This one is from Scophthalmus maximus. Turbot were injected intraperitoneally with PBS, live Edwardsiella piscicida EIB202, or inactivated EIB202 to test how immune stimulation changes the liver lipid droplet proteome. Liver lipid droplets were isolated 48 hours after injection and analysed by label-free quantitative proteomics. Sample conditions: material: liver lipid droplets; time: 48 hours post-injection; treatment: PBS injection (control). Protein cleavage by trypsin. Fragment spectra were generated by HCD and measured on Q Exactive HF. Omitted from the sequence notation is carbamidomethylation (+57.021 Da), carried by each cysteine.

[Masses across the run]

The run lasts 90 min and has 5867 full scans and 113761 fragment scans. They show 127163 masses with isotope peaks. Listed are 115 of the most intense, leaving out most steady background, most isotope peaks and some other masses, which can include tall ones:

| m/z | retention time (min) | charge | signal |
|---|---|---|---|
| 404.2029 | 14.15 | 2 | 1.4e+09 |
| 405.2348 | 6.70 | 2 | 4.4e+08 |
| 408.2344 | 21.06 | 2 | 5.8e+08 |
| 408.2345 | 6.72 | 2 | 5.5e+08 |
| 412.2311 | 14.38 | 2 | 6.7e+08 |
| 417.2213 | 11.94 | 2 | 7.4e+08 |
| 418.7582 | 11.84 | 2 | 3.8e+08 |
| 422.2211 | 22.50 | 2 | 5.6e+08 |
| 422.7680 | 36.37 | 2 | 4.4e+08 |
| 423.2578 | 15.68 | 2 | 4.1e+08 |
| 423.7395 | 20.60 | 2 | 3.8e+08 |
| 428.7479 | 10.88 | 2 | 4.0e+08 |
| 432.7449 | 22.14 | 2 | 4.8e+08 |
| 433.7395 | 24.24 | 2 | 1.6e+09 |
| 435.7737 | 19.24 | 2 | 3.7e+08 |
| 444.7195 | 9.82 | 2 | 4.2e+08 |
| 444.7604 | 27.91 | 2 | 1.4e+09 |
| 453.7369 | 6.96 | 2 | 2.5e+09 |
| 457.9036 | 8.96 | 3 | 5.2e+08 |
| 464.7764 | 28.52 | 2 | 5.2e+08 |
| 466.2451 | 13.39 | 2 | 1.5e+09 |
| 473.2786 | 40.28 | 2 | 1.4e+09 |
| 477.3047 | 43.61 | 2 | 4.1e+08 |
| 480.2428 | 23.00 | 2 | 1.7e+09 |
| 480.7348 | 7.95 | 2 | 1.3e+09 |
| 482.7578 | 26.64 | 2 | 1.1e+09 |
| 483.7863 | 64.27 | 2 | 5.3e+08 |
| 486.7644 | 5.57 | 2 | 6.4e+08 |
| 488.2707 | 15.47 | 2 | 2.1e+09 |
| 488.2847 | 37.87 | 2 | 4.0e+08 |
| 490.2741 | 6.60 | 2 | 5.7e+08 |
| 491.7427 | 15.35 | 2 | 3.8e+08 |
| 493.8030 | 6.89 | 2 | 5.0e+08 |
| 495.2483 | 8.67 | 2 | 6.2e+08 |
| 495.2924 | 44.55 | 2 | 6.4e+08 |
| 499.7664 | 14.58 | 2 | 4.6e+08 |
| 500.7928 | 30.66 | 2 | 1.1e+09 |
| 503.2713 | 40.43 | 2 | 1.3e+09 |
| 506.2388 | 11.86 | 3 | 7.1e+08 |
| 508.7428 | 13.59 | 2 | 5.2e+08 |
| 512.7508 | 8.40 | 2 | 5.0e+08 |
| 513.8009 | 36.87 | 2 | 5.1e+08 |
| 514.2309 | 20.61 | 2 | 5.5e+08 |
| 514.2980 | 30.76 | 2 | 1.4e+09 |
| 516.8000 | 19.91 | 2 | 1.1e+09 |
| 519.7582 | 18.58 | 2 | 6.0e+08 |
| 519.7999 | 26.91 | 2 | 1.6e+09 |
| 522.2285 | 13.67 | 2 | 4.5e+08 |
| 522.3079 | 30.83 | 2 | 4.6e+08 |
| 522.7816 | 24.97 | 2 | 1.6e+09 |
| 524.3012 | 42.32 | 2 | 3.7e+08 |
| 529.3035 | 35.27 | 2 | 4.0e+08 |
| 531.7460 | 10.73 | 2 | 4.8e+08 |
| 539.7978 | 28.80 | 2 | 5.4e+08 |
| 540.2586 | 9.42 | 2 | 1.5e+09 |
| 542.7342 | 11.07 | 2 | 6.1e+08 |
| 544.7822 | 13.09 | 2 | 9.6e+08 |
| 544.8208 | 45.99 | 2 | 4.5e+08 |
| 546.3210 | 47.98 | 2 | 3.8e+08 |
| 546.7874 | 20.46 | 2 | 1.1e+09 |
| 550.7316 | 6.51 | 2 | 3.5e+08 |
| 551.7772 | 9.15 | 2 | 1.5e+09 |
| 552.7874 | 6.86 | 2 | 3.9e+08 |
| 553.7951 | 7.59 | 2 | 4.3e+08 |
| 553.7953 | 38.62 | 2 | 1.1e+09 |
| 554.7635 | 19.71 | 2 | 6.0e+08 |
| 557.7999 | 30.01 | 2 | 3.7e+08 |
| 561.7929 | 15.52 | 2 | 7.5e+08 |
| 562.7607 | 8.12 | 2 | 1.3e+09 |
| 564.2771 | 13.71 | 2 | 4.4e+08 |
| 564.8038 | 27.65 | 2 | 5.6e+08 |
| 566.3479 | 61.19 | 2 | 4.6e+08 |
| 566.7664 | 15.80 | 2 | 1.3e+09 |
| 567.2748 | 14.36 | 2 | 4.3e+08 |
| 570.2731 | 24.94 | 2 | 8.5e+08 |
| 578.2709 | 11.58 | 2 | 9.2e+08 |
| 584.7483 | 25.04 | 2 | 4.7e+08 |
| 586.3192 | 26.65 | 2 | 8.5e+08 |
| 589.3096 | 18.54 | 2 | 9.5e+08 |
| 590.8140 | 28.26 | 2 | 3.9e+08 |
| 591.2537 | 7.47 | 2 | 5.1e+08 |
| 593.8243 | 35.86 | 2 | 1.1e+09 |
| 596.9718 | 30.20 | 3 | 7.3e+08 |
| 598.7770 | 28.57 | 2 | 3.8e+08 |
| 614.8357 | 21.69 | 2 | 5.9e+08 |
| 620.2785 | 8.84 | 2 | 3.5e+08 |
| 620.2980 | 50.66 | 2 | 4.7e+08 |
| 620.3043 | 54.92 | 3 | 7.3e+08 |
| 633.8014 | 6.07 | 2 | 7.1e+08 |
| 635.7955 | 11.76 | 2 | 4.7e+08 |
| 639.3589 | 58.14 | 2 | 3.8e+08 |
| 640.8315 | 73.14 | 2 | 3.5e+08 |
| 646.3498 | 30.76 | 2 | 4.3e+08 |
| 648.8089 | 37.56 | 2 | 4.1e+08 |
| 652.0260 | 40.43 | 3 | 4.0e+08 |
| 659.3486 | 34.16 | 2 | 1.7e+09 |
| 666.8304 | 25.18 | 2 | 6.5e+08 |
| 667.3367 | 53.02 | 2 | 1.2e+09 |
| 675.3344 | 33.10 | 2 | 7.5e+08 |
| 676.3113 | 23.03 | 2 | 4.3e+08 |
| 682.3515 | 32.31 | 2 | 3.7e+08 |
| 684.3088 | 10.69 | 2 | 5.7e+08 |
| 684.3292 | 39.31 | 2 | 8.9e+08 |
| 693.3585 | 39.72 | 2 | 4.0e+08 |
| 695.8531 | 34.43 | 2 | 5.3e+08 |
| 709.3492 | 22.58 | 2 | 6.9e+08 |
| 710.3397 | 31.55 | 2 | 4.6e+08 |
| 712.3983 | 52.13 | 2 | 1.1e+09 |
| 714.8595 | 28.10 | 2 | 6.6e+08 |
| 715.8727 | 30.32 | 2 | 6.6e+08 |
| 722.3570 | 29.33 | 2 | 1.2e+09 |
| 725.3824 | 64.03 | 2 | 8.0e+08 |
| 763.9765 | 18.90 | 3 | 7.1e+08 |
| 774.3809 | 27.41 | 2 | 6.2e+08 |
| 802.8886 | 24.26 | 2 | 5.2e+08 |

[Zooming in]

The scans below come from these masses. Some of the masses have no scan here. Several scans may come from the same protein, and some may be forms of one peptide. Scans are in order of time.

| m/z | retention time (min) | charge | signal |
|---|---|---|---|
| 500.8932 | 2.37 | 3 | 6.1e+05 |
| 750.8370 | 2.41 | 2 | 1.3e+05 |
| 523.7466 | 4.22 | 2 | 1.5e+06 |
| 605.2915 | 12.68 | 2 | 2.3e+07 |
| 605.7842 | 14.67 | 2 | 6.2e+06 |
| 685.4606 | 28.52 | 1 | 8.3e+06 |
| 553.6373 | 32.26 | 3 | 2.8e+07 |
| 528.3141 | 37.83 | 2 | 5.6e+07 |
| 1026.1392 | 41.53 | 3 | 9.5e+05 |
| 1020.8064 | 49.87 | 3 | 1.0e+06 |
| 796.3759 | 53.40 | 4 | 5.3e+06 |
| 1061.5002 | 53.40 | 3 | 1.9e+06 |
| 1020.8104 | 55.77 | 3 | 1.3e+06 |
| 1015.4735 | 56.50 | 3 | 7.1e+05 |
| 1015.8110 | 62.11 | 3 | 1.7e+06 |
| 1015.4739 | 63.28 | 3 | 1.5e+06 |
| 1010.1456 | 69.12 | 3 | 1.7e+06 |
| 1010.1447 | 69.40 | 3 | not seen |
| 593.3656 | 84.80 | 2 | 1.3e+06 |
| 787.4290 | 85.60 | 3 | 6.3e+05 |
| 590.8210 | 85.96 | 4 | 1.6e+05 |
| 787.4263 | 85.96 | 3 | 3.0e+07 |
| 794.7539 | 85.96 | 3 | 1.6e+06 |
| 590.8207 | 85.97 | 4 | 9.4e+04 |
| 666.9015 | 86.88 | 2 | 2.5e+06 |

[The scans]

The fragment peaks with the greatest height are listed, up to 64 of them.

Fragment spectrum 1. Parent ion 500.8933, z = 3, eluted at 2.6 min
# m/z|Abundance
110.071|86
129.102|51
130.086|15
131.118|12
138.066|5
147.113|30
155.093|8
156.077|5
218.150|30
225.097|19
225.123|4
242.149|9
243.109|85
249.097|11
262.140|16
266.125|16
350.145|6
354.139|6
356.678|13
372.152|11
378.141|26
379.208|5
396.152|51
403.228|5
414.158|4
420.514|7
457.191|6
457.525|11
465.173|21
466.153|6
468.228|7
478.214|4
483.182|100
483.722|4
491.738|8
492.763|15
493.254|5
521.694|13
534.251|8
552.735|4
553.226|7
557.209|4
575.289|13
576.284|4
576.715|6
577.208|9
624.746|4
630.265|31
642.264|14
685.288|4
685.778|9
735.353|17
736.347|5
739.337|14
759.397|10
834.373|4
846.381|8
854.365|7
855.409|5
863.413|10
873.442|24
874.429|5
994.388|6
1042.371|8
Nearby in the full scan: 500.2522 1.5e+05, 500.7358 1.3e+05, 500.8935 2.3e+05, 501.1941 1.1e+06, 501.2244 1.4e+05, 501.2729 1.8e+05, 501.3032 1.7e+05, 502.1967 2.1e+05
First choice: IQHQCYHSNDAK 0.99
From: Putative plakophilin-3-like (SMAX5B_003236, A0A2U9BDK6)
Peak annotations:
- immonium H, 110.071
- y_1-H2O, 129.102
- y_1-NH3, 130.086
- y_1, 147.113
- y_2, 218.150
- b_2-NH3, 225.123
- b_2, 242.149
- b_3, 379.208
- y_10^3+, 420.514
- y_5, 534.251
- y_9-H2O^2+, 552.735
- y_9-NH3^2+, 553.226
- y_10^2+, 630.265
- b_10^2+, 642.264
- y_11-H2O^2+, 685.288
- y_11-NH3^2+, 685.778
- y_7, 834.373

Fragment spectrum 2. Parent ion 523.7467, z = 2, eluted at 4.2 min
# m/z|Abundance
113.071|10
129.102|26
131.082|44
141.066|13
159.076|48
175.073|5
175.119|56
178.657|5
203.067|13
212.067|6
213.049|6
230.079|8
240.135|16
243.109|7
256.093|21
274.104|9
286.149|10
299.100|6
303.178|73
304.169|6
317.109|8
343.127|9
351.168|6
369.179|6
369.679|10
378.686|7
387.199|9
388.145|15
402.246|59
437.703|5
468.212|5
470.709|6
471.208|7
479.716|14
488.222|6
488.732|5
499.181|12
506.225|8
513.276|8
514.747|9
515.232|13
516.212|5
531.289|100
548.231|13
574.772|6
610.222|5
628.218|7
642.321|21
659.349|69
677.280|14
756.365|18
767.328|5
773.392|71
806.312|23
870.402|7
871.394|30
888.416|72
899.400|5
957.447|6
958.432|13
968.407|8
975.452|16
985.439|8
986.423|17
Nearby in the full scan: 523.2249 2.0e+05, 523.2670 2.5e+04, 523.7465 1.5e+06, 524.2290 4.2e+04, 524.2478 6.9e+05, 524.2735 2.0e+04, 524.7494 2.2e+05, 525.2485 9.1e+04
First choice: ASDNQEVQR 0.99
From: Putative plakophilin-3-like (SMAX5B_003236, A0A2U9BDK6)
Peak annotations:
- a_2, 131.082
- b_2-H2O, 141.066
- b_2, 159.076
- internal SD-CO, 175.073
- y_1, 175.119
- internal SD, 203.067
- internal DN, 230.079
- internal NQ, 243.109
- b_3-H2O, 256.093
- b_3, 274.104
- y_2-NH3, 286.149
- internal SDN-H2O, 299.100
- y_2, 303.178
- internal SDN, 317.109
- y_6-NH3^2+, 378.686
- y_6^2+, 387.199
- b_4, 388.145
- y_3, 402.246
- y_8-NH3^2+, 479.716
- b_5-NH3, 499.181
- y_4-H2O, 513.276
- precursor-H2O^2+, 514.747
- precursor-NH3^2+, 515.232
- b_5, 516.212
- y_4, 531.289
- b_6-NH3, 628.218
- y_5-NH3, 642.321
- y_5, 659.349
- y_6-NH3, 756.365
- y_6, 773.392
- y_7-H2O, 870.402
- y_7-NH3, 871.394
- y_7, 888.416
- y_8-H2O, 957.447
- y_8-NH3, 958.432
- y_8, 975.452

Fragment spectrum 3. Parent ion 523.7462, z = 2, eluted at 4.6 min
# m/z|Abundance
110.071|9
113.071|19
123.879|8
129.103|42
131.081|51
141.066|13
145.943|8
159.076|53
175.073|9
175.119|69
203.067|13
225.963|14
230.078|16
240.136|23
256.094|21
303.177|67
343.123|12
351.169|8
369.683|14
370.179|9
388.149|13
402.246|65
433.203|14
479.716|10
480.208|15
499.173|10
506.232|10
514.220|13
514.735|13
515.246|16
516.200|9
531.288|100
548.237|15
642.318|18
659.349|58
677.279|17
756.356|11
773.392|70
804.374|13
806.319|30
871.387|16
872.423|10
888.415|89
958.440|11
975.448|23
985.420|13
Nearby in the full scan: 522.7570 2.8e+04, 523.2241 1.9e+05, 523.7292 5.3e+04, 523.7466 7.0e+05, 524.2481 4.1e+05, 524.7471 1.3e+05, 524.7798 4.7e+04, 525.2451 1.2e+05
The same precursor as scan 2 and at about the same time. Recurring here: that scan's y_1, y_2, y_3, y_4, y_5, y_6, y_7 and y_8.
First choice: ASDNQEVQR 0.99
From: Putative plakophilin-3-like (SMAX5B_003236, A0A2U9BDK6)
Peak annotations:
- a_2, 131.081
- b_2-H2O, 141.066
- b_2, 159.076
- internal SD-CO, 175.073
- y_1, 175.119
- internal SD, 203.067
- internal DN, 230.078
- b_3-H2O, 256.094
- y_2, 303.177
- b_4, 388.149
- y_3, 402.246
- y_8-NH3^2+, 479.716
- b_5-NH3, 499.173
- precursor-H2O^2+, 514.735
- b_5, 516.200
- y_4, 531.288
- y_5-NH3, 642.318
- y_5, 659.349
- y_6-NH3, 756.356
- y_6, 773.392
- y_7-NH3, 871.387
- y_7, 888.415
- y_8, 975.448

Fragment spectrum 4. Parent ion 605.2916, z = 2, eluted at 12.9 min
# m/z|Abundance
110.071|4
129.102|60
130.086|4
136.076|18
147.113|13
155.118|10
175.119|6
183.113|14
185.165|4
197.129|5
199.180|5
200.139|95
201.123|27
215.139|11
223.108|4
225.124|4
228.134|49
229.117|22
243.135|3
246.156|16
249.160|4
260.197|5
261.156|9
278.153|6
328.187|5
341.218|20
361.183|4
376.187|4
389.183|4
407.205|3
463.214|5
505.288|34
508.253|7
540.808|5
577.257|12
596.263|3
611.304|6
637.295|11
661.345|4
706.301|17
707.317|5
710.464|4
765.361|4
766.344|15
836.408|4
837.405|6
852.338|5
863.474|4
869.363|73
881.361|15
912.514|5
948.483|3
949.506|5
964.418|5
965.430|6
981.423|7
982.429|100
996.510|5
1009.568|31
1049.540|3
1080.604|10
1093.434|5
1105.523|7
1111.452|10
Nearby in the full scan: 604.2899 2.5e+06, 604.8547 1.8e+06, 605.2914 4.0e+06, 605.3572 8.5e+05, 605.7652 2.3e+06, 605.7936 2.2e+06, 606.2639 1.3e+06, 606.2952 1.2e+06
First choice: NLIYENSDNK 0.99
From: Putative plakophilin-3-like (SMAX5B_003236, A0A2U9BDK6)
Peak annotations:
- y_1-H2O, 129.102
- y_1-NH3, 130.086
- immonium Y, 136.076
- y_1, 147.113
- a_2, 200.139
- b_2, 228.134
- y_2, 261.156
- b_3, 341.218
- y_3, 376.187
- y_4, 463.214
- y_5, 577.257
- y_6, 706.301
- y_7-NH3, 852.338
- y_7, 869.363
- y_8-NH3, 965.430

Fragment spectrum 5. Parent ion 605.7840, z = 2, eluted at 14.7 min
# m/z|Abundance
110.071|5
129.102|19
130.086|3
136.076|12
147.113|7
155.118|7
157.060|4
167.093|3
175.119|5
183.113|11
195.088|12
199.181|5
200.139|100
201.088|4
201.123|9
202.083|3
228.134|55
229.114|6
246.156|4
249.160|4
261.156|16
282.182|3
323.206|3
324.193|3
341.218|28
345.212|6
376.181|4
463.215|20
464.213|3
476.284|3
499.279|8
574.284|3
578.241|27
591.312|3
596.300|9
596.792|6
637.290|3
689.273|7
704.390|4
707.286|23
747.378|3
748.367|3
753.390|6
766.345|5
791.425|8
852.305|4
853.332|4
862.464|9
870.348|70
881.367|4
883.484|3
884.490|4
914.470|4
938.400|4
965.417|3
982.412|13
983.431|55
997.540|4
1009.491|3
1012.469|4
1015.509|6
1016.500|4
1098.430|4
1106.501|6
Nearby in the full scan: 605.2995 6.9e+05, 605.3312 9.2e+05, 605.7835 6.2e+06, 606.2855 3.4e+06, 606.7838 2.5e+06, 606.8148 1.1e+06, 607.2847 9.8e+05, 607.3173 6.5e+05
Against scan 4, this peptide measures about 0.98 Da heavier. Recurring here: scan 4's b_2, b_3, y_1, y_2, y_3 and y_4. Shifted by that mass: scan 4's y_5 to 578.241, y_6 to 707.286, y_7 to 870.348.
First choice: NLIYEN[+0.9840]SDNK 0.99
From: Putative plakophilin-3-like (SMAX5B_003236, A0A2U9BDK6)
Peak annotations:
- y_1-H2O, 129.102
- y_1-NH3, 130.086
- immonium Y, 136.076
- y_1, 147.113
- a_2, 200.139
- b_2, 228.134
- y_2, 261.156
- b_3-H2O, 323.206
- b_3-NH3, 324.193
- b_3, 341.218
- y_3, 376.181
- y_4, 463.215
- y_5, 578.241
- y_6-H2O, 689.273
- y_6, 707.286
- y_7, 870.348
- y_8-H2O, 965.417
- y_8, 983.431

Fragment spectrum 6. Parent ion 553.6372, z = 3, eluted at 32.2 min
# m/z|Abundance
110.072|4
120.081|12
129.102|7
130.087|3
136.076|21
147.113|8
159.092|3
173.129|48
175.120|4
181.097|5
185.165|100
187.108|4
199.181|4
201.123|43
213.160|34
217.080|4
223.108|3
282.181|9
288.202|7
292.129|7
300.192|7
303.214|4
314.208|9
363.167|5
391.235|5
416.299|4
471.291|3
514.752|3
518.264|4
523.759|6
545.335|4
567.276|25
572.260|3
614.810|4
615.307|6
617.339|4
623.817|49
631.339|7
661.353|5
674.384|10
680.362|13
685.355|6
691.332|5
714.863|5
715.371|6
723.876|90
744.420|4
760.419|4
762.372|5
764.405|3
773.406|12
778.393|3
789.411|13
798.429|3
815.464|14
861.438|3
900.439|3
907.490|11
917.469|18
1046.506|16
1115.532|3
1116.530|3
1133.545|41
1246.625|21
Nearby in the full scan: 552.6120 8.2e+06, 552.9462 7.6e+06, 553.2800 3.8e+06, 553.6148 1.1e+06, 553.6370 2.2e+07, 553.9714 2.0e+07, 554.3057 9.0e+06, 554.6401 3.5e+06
First choice: LVSILSEQDEELRK 0.99
From: Putative plakophilin-3-like (SMAX5B_003236, A0A2U9BDK6)
Peak annotations:
- y_1-H2O, 129.102
- y_1-NH3, 130.087
- y_1, 147.113
- internal SI-CO, 173.129
- a_2, 185.165
- internal VS, 187.108
- internal SI, 201.123
- b_2, 213.160
- internal SE, 217.080
- b_3-H2O, 282.181
- b_3, 300.192
- y_2, 303.214
- internal SIL, 314.208
- y_3, 416.299
- y_8-H2O^2+, 514.752
- y_8^2+, 523.759
- y_9^2+, 567.276
- y_10-H2O^2+, 614.810
- y_10-NH3^2+, 615.307
- y_10^2+, 623.817
- y_5, 674.384
- y_11^2+, 680.362
- y_12-H2O^2+, 714.863
- y_12-H2O^2+ isotope, 715.371
- y_12^2+, 723.876
- y_13-H2O^2+, 764.405
- y_13^2+, 773.406
- y_6, 789.411
- y_7-NH3, 900.439
- y_7, 917.469
- y_8, 1046.506
- y_9-H2O, 1115.532
- y_9-H2O isotope, 1116.530
- y_9, 1133.545
- y_10, 1246.625
Probable co-eluting peptide: YQAILDDLR, charge 2, m/z 553.80; its peaks: y_1 175.120, y_2 288.202, b_2 292.129, b_3 363.167, y_5 631.339, y_6 744.420, y_7 815.464

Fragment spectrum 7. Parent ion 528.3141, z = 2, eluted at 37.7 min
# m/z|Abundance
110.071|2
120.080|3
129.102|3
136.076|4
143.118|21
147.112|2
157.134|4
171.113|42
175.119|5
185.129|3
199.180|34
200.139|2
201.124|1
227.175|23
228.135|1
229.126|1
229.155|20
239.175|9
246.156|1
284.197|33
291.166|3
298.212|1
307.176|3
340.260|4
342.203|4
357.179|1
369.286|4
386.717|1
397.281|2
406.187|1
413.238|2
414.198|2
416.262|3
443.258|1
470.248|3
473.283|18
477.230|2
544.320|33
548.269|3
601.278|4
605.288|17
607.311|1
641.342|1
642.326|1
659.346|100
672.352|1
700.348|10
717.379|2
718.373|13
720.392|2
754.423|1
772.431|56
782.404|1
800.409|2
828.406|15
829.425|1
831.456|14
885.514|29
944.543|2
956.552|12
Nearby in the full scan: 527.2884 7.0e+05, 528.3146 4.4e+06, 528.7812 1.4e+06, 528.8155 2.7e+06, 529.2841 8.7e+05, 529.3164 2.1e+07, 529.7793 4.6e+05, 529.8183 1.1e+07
First choice: VALIDAGGLAR 0.99
From: Putative plakophilin-3-like (SMAX5B_003236, A0A2U9BDK6)
Peak annotations:
- a_2, 143.118
- internal AL-CO, 157.134
- b_2, 171.113
- y_1, 175.119
- internal AL, 185.129
- internal LI-CO, 199.180
- internal LI, 227.175
- internal GGL, 228.135
- y_2, 246.156
- b_3, 284.197
- internal ALI, 298.212
- internal LID, 342.203
- internal IDAG, 357.179
- a_4, 369.286
- y_8^2+, 386.717
- b_4, 397.281
- internal ALID, 413.238
- y_4, 416.262
- y_9^2+, 443.258
- y_5, 473.283
- y_6, 544.320
- y_7-H2O, 641.342
- y_7-NH3, 642.326
- y_7, 659.346
- y_8-H2O, 754.423
- y_8, 772.431
- y_9, 885.514
- y_10, 956.552

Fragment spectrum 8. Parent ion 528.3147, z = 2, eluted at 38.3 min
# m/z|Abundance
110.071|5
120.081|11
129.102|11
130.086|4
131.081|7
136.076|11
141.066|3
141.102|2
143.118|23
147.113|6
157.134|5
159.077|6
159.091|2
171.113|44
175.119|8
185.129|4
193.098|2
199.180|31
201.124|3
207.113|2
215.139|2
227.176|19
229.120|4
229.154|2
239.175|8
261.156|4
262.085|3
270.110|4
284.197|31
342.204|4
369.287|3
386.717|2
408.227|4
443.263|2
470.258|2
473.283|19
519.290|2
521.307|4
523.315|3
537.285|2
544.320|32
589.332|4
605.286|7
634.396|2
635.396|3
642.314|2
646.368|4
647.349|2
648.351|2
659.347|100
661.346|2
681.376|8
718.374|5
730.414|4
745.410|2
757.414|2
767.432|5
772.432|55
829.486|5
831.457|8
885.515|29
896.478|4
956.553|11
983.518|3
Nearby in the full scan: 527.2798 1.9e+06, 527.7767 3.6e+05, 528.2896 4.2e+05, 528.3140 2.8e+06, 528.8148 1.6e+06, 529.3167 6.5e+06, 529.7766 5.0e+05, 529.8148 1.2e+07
The same precursor as scan 7. Shared peaks include that scan's y_5, y_6, y_7, y_8, y_8^2+, y_9, y_9^2+ and y_10.
First choice: VALIDAGGLAR 0.99
From: Putative plakophilin-3-like (SMAX5B_003236, A0A2U9BDK6)
Peak annotations:
- a_2, 143.118
- internal AL-CO, 157.134
- b_2, 171.113
- y_1, 175.119
- internal AL, 185.129
- internal LI-CO, 199.180
- internal ID-CO, 201.124
- internal LI, 227.176
- internal ID, 229.120
- b_3, 284.197
- internal LID, 342.204
- y_8^2+, 386.717
- y_9^2+, 443.263
- y_5, 473.283
- y_6, 544.320
- y_7, 659.347
- y_8, 772.432
- y_9, 885.515
- y_10, 956.553

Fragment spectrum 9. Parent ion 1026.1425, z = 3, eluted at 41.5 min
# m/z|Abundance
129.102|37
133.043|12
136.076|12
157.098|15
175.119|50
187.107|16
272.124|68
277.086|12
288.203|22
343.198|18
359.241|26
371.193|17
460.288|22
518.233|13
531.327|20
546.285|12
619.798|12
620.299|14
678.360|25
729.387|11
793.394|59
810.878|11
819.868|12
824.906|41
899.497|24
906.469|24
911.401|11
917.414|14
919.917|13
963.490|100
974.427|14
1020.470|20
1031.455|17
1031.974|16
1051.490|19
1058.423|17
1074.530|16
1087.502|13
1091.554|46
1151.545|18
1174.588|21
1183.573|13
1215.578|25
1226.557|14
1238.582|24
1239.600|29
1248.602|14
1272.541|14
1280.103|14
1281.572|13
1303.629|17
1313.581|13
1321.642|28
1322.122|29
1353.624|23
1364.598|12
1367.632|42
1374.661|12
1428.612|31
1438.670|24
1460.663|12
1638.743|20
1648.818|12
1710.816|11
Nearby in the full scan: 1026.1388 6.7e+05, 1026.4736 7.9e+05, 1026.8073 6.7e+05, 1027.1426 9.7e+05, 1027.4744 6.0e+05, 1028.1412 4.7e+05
First choice: GVDVM[+15.9949]EGASIHSNDPLAEMQGLDM[+31.9898]ATAIR 0.50 or GVDVM[+15.9949]EGASIHSNDPLAEM[+31.9898]QGLDMATAIR 0.40
The peaks do not settle the modification site.
From: Putative plakophilin-3-like (SMAX5B_003236, A0A2U9BDK6)
Peak annotations (first sequence):
- a_2, 129.102
- b_2, 157.098
- y_1, 175.119
- b_3, 272.124
- internal M[+15.9949]E, 277.086
- y_2, 288.203
- a_4, 343.198
- y_3, 359.241
- b_4, 371.193
- y_4, 460.288
- b_5, 518.233
- y_5, 531.327
- y_11^2+, 619.798
- y_11^2+ isotope, 620.299
- b_16-H2O^2+, 810.878
- y_15^2+, 824.906
- b_18-NH3^2+, 911.401
- b_18^2+, 919.917
- precursor-NH3^3+, 1020.470
- y_19^2+, 1051.490
- y_21^2+, 1151.545
- y_23^2+, 1215.578
- y_11, 1238.582
- y_24^2+, 1280.103
- b_13, 1313.581
- y_25^2+, 1353.624
- y_12, 1367.632
- b_14, 1428.612
- y_13, 1438.670
- y_27^2+, 1460.663
- b_16, 1638.743
- y_15, 1648.818

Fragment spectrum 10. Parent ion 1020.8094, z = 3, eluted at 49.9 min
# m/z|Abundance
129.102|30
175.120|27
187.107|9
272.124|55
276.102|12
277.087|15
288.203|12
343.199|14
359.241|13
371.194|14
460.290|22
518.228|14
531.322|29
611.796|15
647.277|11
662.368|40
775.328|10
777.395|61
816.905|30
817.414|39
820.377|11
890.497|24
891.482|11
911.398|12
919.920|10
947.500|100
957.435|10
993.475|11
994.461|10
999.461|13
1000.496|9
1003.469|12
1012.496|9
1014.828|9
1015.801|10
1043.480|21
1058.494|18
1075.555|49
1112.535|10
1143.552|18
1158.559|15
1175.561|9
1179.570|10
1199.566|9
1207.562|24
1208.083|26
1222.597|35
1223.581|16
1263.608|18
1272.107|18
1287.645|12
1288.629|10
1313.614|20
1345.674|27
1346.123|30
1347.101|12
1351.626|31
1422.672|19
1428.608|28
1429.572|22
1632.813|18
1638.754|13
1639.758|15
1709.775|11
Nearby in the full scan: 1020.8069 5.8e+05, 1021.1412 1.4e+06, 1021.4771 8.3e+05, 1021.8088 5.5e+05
First choice: GVDVM[+15.9949]EGASIHSNDPLAEM[+15.9949]QGLDMATAIR 0.99
From: Putative plakophilin-3-like (SMAX5B_003236, A0A2U9BDK6)
Peak annotations:
- a_2, 129.102
- y_1, 175.120
- b_3, 272.124
- internal M[+15.9949]Q, 276.102
- internal M[+15.9949]E, 277.087
- y_2, 288.203
- a_4, 343.199
- y_3, 359.241
- b_4, 371.194
- y_4, 460.290
- b_5, 518.228
- y_5, 531.322
- y_11^2+, 611.796
- b_6, 647.277
- y_6, 662.368
- b_8, 775.328
- y_7, 777.395
- y_15^2+, 816.905
- b_18-NH3^2+, 911.398
- b_18^2+, 919.920
- y_9, 947.500
- b_10-H2O, 957.435
- y_19^2+, 1043.480
- y_10, 1075.555
- y_21^2+, 1143.552
- y_23^2+, 1207.562
- y_11, 1222.597
- y_24-NH3^2+, 1263.608
- y_24^2+, 1272.107
- y_12-CH4SO, 1287.645
- y_12, 1351.626
- y_13, 1422.672
- b_14, 1428.608
- y_15, 1632.813
- b_16, 1638.754
- b_16 isotope, 1639.758
- b_17, 1709.775

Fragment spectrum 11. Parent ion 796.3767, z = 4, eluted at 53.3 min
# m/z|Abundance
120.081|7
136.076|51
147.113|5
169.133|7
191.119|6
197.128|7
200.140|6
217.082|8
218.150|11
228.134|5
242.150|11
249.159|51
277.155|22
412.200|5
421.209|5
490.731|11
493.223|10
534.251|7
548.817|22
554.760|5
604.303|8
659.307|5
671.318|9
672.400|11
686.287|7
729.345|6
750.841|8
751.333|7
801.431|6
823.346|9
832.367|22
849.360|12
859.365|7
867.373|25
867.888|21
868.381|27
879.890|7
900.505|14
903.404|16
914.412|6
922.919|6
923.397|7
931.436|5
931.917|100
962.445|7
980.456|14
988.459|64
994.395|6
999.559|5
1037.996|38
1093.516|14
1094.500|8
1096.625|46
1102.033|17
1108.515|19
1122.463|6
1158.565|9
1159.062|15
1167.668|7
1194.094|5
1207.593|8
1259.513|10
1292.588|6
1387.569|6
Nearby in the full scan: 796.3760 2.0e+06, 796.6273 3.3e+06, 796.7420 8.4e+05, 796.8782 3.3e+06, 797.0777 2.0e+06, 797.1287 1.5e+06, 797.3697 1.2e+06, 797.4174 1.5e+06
Against scan 1, this peptide measures about 1681.82 Da heavier. The peaks in common include that scan's y_1, y_2 and y_5.
First choice: YLSESDTALQVLGAAYIQHQCYHSNDAK 0.99
From: Putative plakophilin-3-like (SMAX5B_003236, A0A2U9BDK6)
Peak annotations:
- immonium Y, 136.076
- y_1, 147.113
- y_2-H2O, 200.140
- internal SE, 217.082
- y_2, 218.150
- internal QV, 228.134
- internal LQ, 242.150
- a_2, 249.159
- b_2, 277.155
- b_4, 493.223
- y_5, 534.251
- y_17^3+, 659.307
- y_6, 671.318
- y_12^2+, 750.841
- y_13^2+, 832.367
- b_8-H2O, 849.360
- y_14-NH3^2+, 859.365
- b_8, 867.373
- y_14^2+, 867.888
- b_8 isotope, 868.381
- y_15^2+, 903.404
- y_16-H2O^2+, 922.919
- y_16-NH3^2+, 923.397
- y_16^2+, 931.917
- b_9-H2O, 962.445
- b_9, 980.456
- y_17^2+, 988.459
- y_8, 994.395
- y_18^2+, 1037.996
- y_19-NH3^2+, 1093.516
- b_10, 1108.515
- y_9, 1122.463
- y_20^2+, 1158.565
- y_20^2+ isotope, 1159.062
- y_21^2+, 1194.094
- b_11, 1207.593
- y_10, 1259.513
- y_11, 1387.569
Probable co-eluting peptide: AFPTSVSAQCTAAPVVEPTLVDK, charge 3, m/z 796.74; its peaks: y_7 801.431, y_8 900.505, y_10 1096.625, y_11 1167.668, b_13 1292.588

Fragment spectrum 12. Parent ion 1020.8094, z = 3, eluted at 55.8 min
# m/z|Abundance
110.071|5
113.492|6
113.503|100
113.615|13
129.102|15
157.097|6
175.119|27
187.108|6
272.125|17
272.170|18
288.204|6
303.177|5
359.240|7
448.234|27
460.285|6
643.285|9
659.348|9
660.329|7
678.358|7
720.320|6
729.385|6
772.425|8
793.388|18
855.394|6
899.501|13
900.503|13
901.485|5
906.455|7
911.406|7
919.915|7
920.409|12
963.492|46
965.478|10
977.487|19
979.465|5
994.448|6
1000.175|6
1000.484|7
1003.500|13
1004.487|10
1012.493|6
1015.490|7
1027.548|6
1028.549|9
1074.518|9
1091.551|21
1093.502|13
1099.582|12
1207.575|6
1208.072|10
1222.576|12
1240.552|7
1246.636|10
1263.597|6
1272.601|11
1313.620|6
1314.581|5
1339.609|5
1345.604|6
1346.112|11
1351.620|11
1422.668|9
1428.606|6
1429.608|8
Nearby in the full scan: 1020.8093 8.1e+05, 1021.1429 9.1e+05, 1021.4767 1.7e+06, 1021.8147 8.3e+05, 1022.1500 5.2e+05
The same precursor as scan 10, but 6 min later. A modification may sit on another residue here, which would move the fragments between the two sites. The peaks in common include scan 10's b_18^2+, y_1, y_2, y_3, y_4, y_12, y_13 and y_23^2+.
First choice: GVDVM[+15.9949]EGASIHSNDPLAEMQGLDM[+15.9949]ATAIR 0.99
From: Putative plakophilin-3-like (SMAX5B_003236, A0A2U9BDK6)
Peak annotations:
- immonium H, 110.071
- a_2, 129.102
- b_2, 157.097
- y_1, 175.119
- b_3, 272.125
- y_2, 288.204
- y_3, 359.240
- y_4, 460.285
- y_6, 678.358
- y_7-CH4SO, 729.385
- y_7, 793.388
- b_17^2+, 855.394
- b_18-NH3^2+, 911.406
- b_18^2+, 919.915
- y_9, 963.492
- y_10-CH4SO, 1027.548
- y_10-NH3, 1074.518
- y_10, 1091.551
- y_23^2+, 1207.575
- y_23^2+ isotope, 1208.072
- y_25-CH4SO^2+, 1313.620
- y_25^2+, 1345.604
- y_25^2+ isotope, 1346.112
- y_12, 1351.620
- y_13, 1422.668
- b_14, 1428.606
- b_14 isotope, 1429.608
Probable co-eluting peptide: QPGTFHLDDVM[+15.9949]QAGSSQFAQQLQDLQR, charge 3, m/z 1021.16; its peaks: y_2 303.177, y_5 659.348, y_6 772.425, y_8 1028.549, y_9 1099.582

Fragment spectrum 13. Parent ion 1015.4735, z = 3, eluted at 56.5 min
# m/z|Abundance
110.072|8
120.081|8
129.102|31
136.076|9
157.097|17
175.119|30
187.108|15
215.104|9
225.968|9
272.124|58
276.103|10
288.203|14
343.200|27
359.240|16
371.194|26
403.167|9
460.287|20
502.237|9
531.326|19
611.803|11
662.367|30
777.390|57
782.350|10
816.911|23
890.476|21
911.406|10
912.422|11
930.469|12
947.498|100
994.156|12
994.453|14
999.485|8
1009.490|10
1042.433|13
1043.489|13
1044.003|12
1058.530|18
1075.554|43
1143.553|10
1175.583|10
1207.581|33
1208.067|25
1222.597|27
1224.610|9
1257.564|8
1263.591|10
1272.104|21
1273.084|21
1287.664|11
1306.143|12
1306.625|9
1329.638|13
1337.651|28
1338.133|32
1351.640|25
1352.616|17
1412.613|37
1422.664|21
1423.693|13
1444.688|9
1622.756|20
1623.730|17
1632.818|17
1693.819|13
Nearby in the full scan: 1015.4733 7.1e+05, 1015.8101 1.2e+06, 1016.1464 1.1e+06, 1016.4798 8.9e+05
Against scan 10, this peptide measures about 16.01 Da lighter. The peaks in common include scan 10's y_12, y_13, y_15, y_15^2+, y_19^2+, y_21^2+, y_23^2+ and y_24^2+. Shifted by that mass: scan 10's b_14 to 1412.613, b_16 to 1622.756.
First choice: GVDVMEGASIHSNDPLAEM[+15.9949]QGLDMATAIR 0.99
From: Putative plakophilin-3-like (SMAX5B_003236, A0A2U9BDK6)
Peak annotations:
- immonium H, 110.072
- a_2, 129.102
- b_2, 157.097
- y_1, 175.119
- internal VD-CO, 187.108
- internal VD, 215.104
- b_3, 272.124
- internal M[+15.9949]Q, 276.103
- y_2, 288.203
- a_4, 343.200
- y_3, 359.240
- b_4, 371.194
- y_4, 460.287
- b_5, 502.237
- y_5, 531.326
- y_11^2+, 611.803
- y_6, 662.367
- y_7, 777.390
- y_15^2+, 816.911
- y_8, 890.476
- y_9-NH3, 930.469
- y_9, 947.498
- precursor-H2O^3+, 1009.490
- y_19^2+, 1043.489
- y_10-NH3, 1058.530
- y_10, 1075.554
- y_21^2+, 1143.553
- y_23-CH4SO^2+, 1175.583
- y_23^2+, 1207.581
- y_11, 1222.597
- b_24^2+, 1257.564
- y_24-NH3^2+, 1263.591
- y_24^2+, 1272.104
- y_12, 1351.640
- b_14, 1412.613
- y_13, 1422.664
- y_27^2+, 1444.688
- b_16, 1622.756
- y_15, 1632.818

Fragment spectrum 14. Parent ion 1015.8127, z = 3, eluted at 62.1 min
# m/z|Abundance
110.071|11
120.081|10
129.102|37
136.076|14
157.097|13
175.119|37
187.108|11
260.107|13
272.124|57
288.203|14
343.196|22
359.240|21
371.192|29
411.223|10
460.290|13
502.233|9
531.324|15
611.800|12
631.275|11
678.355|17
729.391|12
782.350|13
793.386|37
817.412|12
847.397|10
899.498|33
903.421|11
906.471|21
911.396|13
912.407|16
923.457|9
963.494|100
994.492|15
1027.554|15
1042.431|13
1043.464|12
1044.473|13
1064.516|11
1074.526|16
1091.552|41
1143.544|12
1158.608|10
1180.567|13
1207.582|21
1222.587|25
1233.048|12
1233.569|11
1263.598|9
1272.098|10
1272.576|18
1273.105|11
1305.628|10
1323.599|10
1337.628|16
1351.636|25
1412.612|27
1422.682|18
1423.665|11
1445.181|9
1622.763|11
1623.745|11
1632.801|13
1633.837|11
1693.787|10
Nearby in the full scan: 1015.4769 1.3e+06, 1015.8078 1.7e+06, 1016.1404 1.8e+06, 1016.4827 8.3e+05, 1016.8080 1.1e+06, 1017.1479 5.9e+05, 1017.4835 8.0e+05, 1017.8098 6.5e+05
First choice: GVDVMEGASIHSNDPLAEMQGLDM[+15.9949]ATAIR via the M+1 peak 0.99
From: Putative plakophilin-3-like (SMAX5B_003236, A0A2U9BDK6)
Peak annotations:
- immonium H, 110.071
- a_2, 129.102
- b_2, 157.097
- y_1, 175.119
- internal MQ, 260.107
- b_3, 272.124
- y_2, 288.203
- a_4, 343.196
- y_3, 359.240
- b_4, 371.192
- internal PLAE, 411.223
- y_4, 460.290
- b_5, 502.233
- y_5, 531.324
- y_11^2+, 611.800
- b_6, 631.275
- y_6, 678.355
- y_7-CH4SO, 729.391
- y_7, 793.386
- b_17^2+, 847.397
- y_9-CH4SO, 899.498
- y_8, 906.471
- y_9, 963.494
- y_10-CH4SO, 1027.554
- y_10-NH3, 1074.526
- y_10, 1091.552
- y_21^2+, 1143.544
- y_23^2+, 1207.582
- y_11, 1222.587
- y_24^2+, 1272.098
- y_25^2+, 1337.628
- y_12, 1351.636
- b_14, 1412.612
- y_13, 1422.682
- b_16, 1622.763
- y_15, 1632.801
- b_17, 1693.787

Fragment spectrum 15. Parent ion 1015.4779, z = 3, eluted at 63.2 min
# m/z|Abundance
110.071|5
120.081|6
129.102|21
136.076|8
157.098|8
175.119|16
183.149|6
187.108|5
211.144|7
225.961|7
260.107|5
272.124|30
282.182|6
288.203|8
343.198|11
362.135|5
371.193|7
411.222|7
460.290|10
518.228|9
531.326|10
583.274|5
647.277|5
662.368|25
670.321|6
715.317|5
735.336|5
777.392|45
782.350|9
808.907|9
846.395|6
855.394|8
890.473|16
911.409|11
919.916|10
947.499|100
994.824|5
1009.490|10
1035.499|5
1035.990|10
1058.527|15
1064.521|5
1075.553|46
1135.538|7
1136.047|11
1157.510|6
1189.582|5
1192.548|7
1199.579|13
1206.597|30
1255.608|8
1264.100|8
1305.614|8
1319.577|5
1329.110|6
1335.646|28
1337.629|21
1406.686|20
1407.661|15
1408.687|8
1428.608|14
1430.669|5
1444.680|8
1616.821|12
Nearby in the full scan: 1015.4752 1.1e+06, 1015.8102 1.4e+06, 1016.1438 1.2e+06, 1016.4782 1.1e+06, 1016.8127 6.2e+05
Same precursor as scan 13, but 7 min later. A modification may sit on another residue here, which would move the fragments between the two sites. Shared peaks include that scan's y_4, y_5, y_6, y_7, y_8, y_9, y_10 and y_27^2+.
First choice: GVDVM[+15.9949]EGASIHSNDPLAEMQGLDMATAIR 0.99
From: Putative plakophilin-3-like (SMAX5B_003236, A0A2U9BDK6)
Peak annotations:
- immonium H, 110.071
- a_2, 129.102
- b_2, 157.098
- y_1, 175.119
- internal PL-CO, 183.149
- internal PL, 211.144
- internal MQ, 260.107
- b_3, 272.124
- internal PLA, 282.182
- y_2, 288.203
- a_4, 343.198
- b_4, 371.193
- internal PLAE, 411.222
- y_4, 460.290
- b_5, 518.228
- y_5, 531.326
- b_6-CH4SO, 583.274
- b_6, 647.277
- y_6, 662.368
- internal PLAEMQ, 670.321
- y_7, 777.392
- y_15^2+, 808.907
- b_17-H2O^2+, 846.395
- b_17^2+, 855.394
- y_8, 890.473
- b_18-NH3^2+, 911.409
- b_18^2+, 919.916
- y_9, 947.499
- precursor-H2O^3+, 1009.490
- y_19^2+, 1035.499
- y_10-NH3, 1058.527
- y_10, 1075.553
- y_21^2+, 1135.538
- y_21^2+ isotope, 1136.047
- y_11-NH3, 1189.582
- y_23^2+, 1199.579
- y_11, 1206.597
- y_24-NH3^2+, 1255.608
- y_24^2+, 1264.100
- y_25-CH4SO^2+, 1305.614
- y_25-NH3^2+, 1329.110
- y_12, 1335.646
- y_25^2+, 1337.629
- y_13, 1406.686
- b_14, 1428.608
- y_27^2+, 1444.680
- y_15, 1616.821

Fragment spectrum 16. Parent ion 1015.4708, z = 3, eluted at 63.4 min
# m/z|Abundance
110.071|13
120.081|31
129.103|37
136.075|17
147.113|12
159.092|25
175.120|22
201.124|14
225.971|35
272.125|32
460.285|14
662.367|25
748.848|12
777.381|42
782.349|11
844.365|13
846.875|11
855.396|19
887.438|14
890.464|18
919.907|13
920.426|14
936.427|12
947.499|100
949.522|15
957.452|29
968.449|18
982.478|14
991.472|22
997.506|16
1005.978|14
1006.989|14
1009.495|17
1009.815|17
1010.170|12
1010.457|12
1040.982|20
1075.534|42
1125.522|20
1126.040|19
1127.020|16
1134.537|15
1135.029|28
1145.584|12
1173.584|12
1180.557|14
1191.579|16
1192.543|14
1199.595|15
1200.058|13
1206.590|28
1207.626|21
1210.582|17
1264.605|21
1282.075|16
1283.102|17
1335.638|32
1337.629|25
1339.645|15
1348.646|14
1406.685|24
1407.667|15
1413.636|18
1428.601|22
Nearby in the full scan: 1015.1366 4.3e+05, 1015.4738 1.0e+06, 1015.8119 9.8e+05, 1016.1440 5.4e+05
The same precursor as scan 13, but 7 min later. A modification may sit on another residue here, which would move the fragments between the two sites. Recurring here: scan 13's b_3, y_1, y_4, y_6, y_7, y_8 and y_9.
First choice: GVDVM[+15.9949]EGASIHSNDPLAEMQGLDMATAIR 0.90
From: Putative plakophilin-3-like (SMAX5B_003236, A0A2U9BDK6)
Peak annotations:
- immonium H, 110.071
- a_2, 129.103
- y_1, 175.120
- internal SI, 201.124
- b_3, 272.125
- y_4, 460.285
- y_6, 662.367
- y_7, 777.381
- b_9-H2O, 844.365
- b_17-NH3^2+, 846.875
- b_17^2+, 855.396
- y_8, 890.464
- b_18^2+, 919.907
- y_9, 947.499
- b_10-H2O, 957.452
- precursor-NH3^3+, 1009.815
- b_22-H2O^2+, 1125.522
- y_21-NH3^2+, 1127.020
- b_22^2+, 1134.537
- y_23^2+, 1199.595
- y_11, 1206.590
- y_12, 1335.638
- y_25^2+, 1337.629
- y_13, 1406.685
- b_14, 1428.601

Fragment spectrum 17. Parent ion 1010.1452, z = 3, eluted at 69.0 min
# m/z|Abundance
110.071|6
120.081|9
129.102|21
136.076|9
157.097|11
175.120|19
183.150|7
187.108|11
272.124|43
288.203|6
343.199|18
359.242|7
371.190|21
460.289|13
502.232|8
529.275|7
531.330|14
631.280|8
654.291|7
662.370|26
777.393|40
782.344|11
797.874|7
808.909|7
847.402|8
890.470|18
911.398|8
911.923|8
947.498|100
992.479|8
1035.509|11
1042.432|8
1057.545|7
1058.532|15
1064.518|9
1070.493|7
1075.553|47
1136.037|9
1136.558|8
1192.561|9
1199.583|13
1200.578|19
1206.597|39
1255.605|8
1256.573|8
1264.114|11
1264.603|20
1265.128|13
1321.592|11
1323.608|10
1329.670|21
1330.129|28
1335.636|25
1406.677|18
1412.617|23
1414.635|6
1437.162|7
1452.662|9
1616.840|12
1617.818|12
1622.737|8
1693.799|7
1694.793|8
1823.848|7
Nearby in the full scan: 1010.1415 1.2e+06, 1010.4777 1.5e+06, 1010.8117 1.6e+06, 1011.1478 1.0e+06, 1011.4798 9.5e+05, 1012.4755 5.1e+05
Against scan 16, this peptide measures about 15.98 Da lighter. Recurring here: scan 16's y_6, y_7, y_8, y_9, y_11, y_12, y_13 and y_23^2+. Moved by the same mass, divided by the ion's charge: scan 16's b_14 to 1412.617, b_17^2+ to 847.402, b_18^2+ to 911.923.
First choice: GVDVMEGASIHSNDPLAEMQGLDMATAIR 0.99
From: Putative plakophilin-3-like (SMAX5B_003236, A0A2U9BDK6)
Peak annotations:
- immonium H, 110.071
- a_2, 129.102
- b_2, 157.097
- y_1, 175.120
- b_3, 272.124
- y_2, 288.203
- a_4, 343.199
- y_3, 359.242
- b_4, 371.190
- y_4, 460.289
- b_5, 502.232
- y_10-H2O^2+, 529.275
- y_5, 531.330
- b_6, 631.280
- y_6, 662.370
- y_7, 777.393
- y_15^2+, 808.909
- b_17^2+, 847.402
- y_8, 890.470
- b_18^2+, 911.923
- y_9, 947.498
- y_19^2+, 1035.509
- y_10-H2O, 1057.545
- y_10-NH3, 1058.532
- y_10, 1075.553
- y_23^2+, 1199.583
- y_11, 1206.597
- y_24-NH3^2+, 1255.605
- y_24^2+, 1264.114
- y_12, 1335.636
- y_13, 1406.677
- b_14, 1412.617
- y_15, 1616.840
- b_16, 1622.737
- b_17, 1693.799
- b_17 isotope, 1694.793

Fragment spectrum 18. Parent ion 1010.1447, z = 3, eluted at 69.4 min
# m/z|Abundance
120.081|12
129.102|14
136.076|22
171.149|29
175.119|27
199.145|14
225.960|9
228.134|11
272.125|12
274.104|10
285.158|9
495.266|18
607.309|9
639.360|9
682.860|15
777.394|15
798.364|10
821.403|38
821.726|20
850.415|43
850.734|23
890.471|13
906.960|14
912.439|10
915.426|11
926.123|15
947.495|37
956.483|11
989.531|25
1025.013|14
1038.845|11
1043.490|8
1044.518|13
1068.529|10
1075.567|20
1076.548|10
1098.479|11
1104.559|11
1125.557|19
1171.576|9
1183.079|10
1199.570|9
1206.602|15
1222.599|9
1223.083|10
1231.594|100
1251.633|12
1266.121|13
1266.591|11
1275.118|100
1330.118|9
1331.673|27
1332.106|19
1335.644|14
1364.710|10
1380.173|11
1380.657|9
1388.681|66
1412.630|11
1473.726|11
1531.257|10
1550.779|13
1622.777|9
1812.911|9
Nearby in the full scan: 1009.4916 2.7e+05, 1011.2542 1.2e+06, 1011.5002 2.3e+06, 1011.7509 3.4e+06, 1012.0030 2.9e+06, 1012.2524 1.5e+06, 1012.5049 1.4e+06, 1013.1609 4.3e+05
Same precursor as scan 17 and at about the same time. The peaks in common include that scan's y_1, y_7, y_8, y_9, y_10, y_11, y_12 and y_23^2+.
First choice: GVDVMEGASIHSNDPLAEMQGLDMATAIR 0.90
From: Putative plakophilin-3-like (SMAX5B_003236, A0A2U9BDK6)
Peak annotations:
- a_2, 129.102
- y_1, 175.119
- b_3, 272.125
- y_7, 777.394
- y_8, 890.471
- y_9, 947.495
- y_10, 1075.567
- y_23^2+, 1199.570
- y_11, 1206.602
- y_12, 1335.644
- y_13-H2O, 1388.681
- b_14, 1412.630
- b_16, 1622.777

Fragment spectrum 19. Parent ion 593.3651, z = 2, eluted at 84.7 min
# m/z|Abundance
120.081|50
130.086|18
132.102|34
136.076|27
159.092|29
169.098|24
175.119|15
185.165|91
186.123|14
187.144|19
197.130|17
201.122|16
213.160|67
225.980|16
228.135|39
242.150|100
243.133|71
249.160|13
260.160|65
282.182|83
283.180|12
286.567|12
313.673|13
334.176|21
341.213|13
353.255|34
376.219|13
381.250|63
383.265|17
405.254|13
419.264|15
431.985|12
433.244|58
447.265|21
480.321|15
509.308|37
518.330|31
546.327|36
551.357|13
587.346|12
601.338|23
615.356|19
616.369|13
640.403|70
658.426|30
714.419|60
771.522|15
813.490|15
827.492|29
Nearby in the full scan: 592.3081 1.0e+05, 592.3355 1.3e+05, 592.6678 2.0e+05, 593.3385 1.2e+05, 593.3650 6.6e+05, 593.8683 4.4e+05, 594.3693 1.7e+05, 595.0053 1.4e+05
First choice: VLYGIPALVQL 0.99
From: Putative plakophilin-3-like (SMAX5B_003236, A0A2U9BDK6)
Peak annotations:
- y_1, 132.102
- immonium Y, 136.076
- internal PA, 169.098
- a_2, 185.165
- b_2, 213.160
- internal VQ, 228.135
- y_2-H2O, 242.150
- y_2-NH3, 243.133
- y_2, 260.160
- internal IPA, 282.182
- internal LYG, 334.176
- b_3, 376.219
- internal PALV, 381.250
- b_4, 433.244
- internal PALVQ, 509.308
- a_5, 518.330
- b_5, 546.327
- y_6, 640.403
- b_7, 714.419

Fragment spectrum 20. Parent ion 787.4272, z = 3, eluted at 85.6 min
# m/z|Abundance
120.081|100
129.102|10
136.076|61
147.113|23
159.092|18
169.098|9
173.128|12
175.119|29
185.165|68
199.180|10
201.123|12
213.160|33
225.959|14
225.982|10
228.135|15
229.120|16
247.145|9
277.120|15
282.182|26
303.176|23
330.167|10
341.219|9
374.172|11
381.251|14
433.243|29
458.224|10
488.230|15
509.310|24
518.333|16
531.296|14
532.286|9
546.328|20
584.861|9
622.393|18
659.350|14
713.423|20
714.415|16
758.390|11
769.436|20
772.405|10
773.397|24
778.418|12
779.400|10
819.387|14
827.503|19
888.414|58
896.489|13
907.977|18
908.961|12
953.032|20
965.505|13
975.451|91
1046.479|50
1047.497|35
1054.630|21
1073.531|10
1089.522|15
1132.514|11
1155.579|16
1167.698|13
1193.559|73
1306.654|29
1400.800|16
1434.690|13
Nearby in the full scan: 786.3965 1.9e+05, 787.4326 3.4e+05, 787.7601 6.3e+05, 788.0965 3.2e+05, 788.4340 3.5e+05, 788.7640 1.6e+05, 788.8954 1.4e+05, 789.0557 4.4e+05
Compared with scan 19, the neutral mass is about 1174.54 Da heavier. Recurring here: that scan's b_2, b_4, b_5 and b_7. Shifted by that mass: that scan's y_1 to 1306.654 (y_11 here), y_2 to 1434.690 (y_12 here).
First choice: VLYGIPALVQLFASDNQEVQR 0.99
From: Putative plakophilin-3-like (SMAX5B_003236, A0A2U9BDK6)
Peak annotations:
- immonium F, 120.081
- immonium Y, 136.076
- internal PA, 169.098
- y_1, 175.119
- a_2, 185.165
- internal EV-CO, 201.123
- b_2, 213.160
- internal VQ, 228.135
- internal EV, 229.120
- internal IPA, 282.182
- y_2, 303.176
- internal LVQ, 341.219
- internal PALV, 381.251
- b_4, 433.243
- y_8^2+, 488.230
- internal PALVQ, 509.310
- a_5, 518.333
- y_4, 531.296
- b_5, 546.328
- internal PALVQL, 622.393
- y_5, 659.350
- b_7, 714.415
- y_13-H2O^2+, 758.390
- y_6, 773.397
- b_8, 827.503
- y_7, 888.414
- y_16^2+, 907.977
- y_8, 975.451
- y_9, 1046.479
- b_10, 1054.630
- b_11, 1167.698
- y_10, 1193.559
- y_11, 1306.654
- y_12, 1434.690

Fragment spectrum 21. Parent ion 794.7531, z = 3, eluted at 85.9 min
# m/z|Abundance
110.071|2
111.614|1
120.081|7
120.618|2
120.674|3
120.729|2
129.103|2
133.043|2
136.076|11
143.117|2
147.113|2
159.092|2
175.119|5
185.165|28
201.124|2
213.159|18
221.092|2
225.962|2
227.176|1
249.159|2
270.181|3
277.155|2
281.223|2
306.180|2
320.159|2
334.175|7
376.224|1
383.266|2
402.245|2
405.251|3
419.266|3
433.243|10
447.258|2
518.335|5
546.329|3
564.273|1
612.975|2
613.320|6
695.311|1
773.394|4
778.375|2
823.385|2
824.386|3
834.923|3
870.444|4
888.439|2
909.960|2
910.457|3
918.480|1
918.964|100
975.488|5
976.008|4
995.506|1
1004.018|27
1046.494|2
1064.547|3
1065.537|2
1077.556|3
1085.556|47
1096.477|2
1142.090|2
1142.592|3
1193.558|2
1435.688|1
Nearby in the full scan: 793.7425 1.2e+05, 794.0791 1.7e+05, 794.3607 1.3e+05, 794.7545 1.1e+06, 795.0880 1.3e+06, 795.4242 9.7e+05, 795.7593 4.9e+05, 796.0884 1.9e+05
First choice: not identified

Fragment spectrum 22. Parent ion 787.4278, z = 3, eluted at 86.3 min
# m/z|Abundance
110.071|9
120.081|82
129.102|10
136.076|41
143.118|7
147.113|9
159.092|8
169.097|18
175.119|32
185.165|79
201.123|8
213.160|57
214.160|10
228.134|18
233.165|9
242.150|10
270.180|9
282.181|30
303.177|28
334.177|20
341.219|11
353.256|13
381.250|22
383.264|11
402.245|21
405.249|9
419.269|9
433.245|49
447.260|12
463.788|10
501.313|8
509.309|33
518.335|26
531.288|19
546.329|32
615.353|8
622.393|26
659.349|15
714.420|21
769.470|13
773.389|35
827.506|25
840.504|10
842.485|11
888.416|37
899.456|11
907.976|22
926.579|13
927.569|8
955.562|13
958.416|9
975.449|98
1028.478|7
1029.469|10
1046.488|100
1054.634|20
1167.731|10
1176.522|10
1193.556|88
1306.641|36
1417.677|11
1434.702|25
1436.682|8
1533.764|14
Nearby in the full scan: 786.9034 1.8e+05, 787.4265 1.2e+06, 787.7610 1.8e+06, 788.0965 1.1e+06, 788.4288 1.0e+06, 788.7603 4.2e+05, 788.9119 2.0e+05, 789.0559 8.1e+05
The same precursor as scan 20. Shared peaks include scan 20's y_6, y_7, y_8, y_9, y_10, y_11, y_12 and y_16^2+.
First choice: VLYGIPALVQLFASDNQEVQR 0.99
From: Putative plakophilin-3-like (SMAX5B_003236, A0A2U9BDK6)
Peak annotations:
- immonium F, 120.081
- immonium Y, 136.076
- internal PA, 169.097
- y_1, 175.119
- a_2, 185.165
- b_2, 213.160
- internal VQ, 228.134
- internal QL, 242.150
- internal IPA, 282.181
- y_2, 303.177
- internal LYG, 334.177
- internal LVQ, 341.219
- internal PALV, 381.250
- y_3, 402.245
- a_4, 405.249
- b_4, 433.245
- internal LYGI, 447.260
- internal PALVQ, 509.309
- a_5, 518.335
- y_4, 531.288
- b_5, 546.329
- internal PALVQL, 622.393
- y_5, 659.349
- b_7, 714.420
- y_6, 773.389
- b_8, 827.506
- y_7, 888.416
- y_16-NH3^2+, 899.456
- y_16^2+, 907.976
- b_9, 926.579
- y_8-NH3, 958.416
- y_8, 975.449
- y_9-H2O, 1028.478
- y_9-NH3, 1029.469
- y_9, 1046.488
- b_10, 1054.634
- y_10-NH3, 1176.522
- y_10, 1193.556
- y_11, 1306.641
- y_12-NH3, 1417.677
- y_12, 1434.702
- y_13, 1533.764

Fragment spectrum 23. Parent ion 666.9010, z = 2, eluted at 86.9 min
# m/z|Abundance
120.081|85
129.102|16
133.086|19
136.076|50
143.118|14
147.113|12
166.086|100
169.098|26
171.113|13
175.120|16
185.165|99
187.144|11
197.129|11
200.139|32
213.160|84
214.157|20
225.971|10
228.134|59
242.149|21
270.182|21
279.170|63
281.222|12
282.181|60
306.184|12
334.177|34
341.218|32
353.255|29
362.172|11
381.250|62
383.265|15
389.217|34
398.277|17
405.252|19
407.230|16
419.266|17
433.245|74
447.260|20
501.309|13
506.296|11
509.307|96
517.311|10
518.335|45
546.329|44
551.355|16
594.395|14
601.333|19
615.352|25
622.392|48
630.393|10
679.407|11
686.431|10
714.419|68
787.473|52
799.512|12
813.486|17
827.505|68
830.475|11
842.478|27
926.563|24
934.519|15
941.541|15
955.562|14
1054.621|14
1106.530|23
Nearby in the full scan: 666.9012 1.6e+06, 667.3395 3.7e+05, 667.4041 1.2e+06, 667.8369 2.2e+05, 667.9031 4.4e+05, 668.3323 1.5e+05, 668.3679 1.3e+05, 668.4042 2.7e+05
Compared with scan 19, this peptide measures about 147.07 Da heavier. Recurring here: that scan's b_2, b_4, b_5 and b_7. Shifted by that mass: that scan's y_1 to 279.170 (y_2 here), y_2 to 407.230 (y_3 here), y_6 to 787.473 (y_7 here).
First choice: VLYGIPALVQLF 0.99
From: Putative plakophilin-3-like (SMAX5B_003236, A0A2U9BDK6)
Peak annotations:
- immonium F, 120.081
- immonium Y, 136.076
- internal GI-CO, 143.118
- y_1, 166.086
- internal PA, 169.098
- internal GI, 171.113
- a_2, 185.165
- internal VQ-CO, 200.139
- b_2, 213.160
- internal QL-CO, 214.157
- internal VQ, 228.134
- internal QL, 242.149
- y_2, 279.170
- internal IPA, 282.181
- internal LYG, 334.177
- internal LVQ, 341.218
- internal PALV, 381.250
- y_3-H2O, 389.217
- a_4, 405.252
- y_3, 407.230
- b_4, 433.245
- internal LYGI, 447.260
- y_4, 506.296
- internal PALVQ, 509.307
- a_5, 518.335
- b_5, 546.329
- internal PALVQL, 622.392
- b_7, 714.419
- y_7, 787.473
- a_8, 799.512
- b_8, 827.505
- b_9, 926.563
- b_10, 1054.621

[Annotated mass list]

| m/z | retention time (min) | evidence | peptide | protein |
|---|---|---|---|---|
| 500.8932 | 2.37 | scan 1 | IQHQCYHSNDAK | Putative plakophilin-3-like (A0A2U9BDK6) |
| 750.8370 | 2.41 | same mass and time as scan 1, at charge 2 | IQHQCYHSNDAK | Putative plakophilin-3-like (A0A2U9BDK6) |
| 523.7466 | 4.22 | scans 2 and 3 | ASDNQEVQR | Putative plakophilin-3-like (A0A2U9BDK6) |
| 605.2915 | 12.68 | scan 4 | NLIYENSDNK | Putative plakophilin-3-like (A0A2U9BDK6) |
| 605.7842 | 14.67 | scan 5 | NLIYEN[+0.9840]SDNK | Putative plakophilin-3-like (A0A2U9BDK6) |
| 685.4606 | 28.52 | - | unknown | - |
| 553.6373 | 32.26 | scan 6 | LVSILSEQDEELRK | Putative plakophilin-3-like (A0A2U9BDK6) |
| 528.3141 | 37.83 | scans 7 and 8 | VALIDAGGLAR | Putative plakophilin-3-like (A0A2U9BDK6) |
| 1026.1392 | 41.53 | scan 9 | GVDVM[+15.9949]EGASIHSNDPLAEMQGLDM[+31.9898]ATAIR (site uncertain) | Putative plakophilin-3-like (A0A2U9BDK6) |
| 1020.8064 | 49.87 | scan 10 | GVDVM[+15.9949]EGASIHSNDPLAEM[+15.9949]QGLDMATAIR | Putative plakophilin-3-like (A0A2U9BDK6) |
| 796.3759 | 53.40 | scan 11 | YLSESDTALQVLGAAYIQHQCYHSNDAK | Putative plakophilin-3-like (A0A2U9BDK6) |
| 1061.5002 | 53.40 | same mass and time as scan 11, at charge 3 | YLSESDTALQVLGAAYIQHQCYHSNDAK | Putative plakophilin-3-like (A0A2U9BDK6) |
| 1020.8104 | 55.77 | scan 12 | GVDVM[+15.9949]EGASIHSNDPLAEMQGLDM[+15.9949]ATAIR | Putative plakophilin-3-like (A0A2U9BDK6) |
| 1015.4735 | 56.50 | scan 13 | GVDVMEGASIHSNDPLAEM[+15.9949]QGLDMATAIR | Putative plakophilin-3-like (A0A2U9BDK6) |
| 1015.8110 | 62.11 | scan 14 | GVDVMEGASIHSNDPLAEMQGLDM[+15.9949]ATAIR via the M+1 peak | Putative plakophilin-3-like (A0A2U9BDK6) |
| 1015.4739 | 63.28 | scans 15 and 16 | GVDVM[+15.9949]EGASIHSNDPLAEMQGLDMATAIR | Putative plakophilin-3-like (A0A2U9BDK6) |
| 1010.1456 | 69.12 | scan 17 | GVDVMEGASIHSNDPLAEMQGLDMATAIR | Putative plakophilin-3-like (A0A2U9BDK6) |
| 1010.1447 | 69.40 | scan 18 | GVDVMEGASIHSNDPLAEMQGLDMATAIR | Putative plakophilin-3-like (A0A2U9BDK6) |
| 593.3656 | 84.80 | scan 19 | VLYGIPALVQL | Putative plakophilin-3-like (A0A2U9BDK6) |
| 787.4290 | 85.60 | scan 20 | VLYGIPALVQLFASDNQEVQR | Putative plakophilin-3-like (A0A2U9BDK6) |
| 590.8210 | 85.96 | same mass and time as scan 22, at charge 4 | VLYGIPALVQLFASDNQEVQR | Putative plakophilin-3-like (A0A2U9BDK6) |
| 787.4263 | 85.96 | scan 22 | VLYGIPALVQLFASDNQEVQR | Putative plakophilin-3-like (A0A2U9BDK6) |
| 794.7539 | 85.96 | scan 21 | unknown | - |
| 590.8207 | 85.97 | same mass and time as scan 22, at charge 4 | VLYGIPALVQLFASDNQEVQR | Putative plakophilin-3-like (A0A2U9BDK6) |
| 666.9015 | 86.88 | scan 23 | VLYGIPALVQLF | Putative plakophilin-3-like (A0A2U9BDK6) |

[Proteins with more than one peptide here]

- Scans 1, 2, 3, 4, 5, 6, 7, 8, 9, 10, 11, 12, 13, 14, 15, 16, 17, 18, 19, 20, 22 and 23: 10 peptides of Putative plakophilin-3-like (SMAX5B_003236, A0A2U9BDK6). These scans cover residues 284-340, 345-365 and 373-407 of its 775 residues.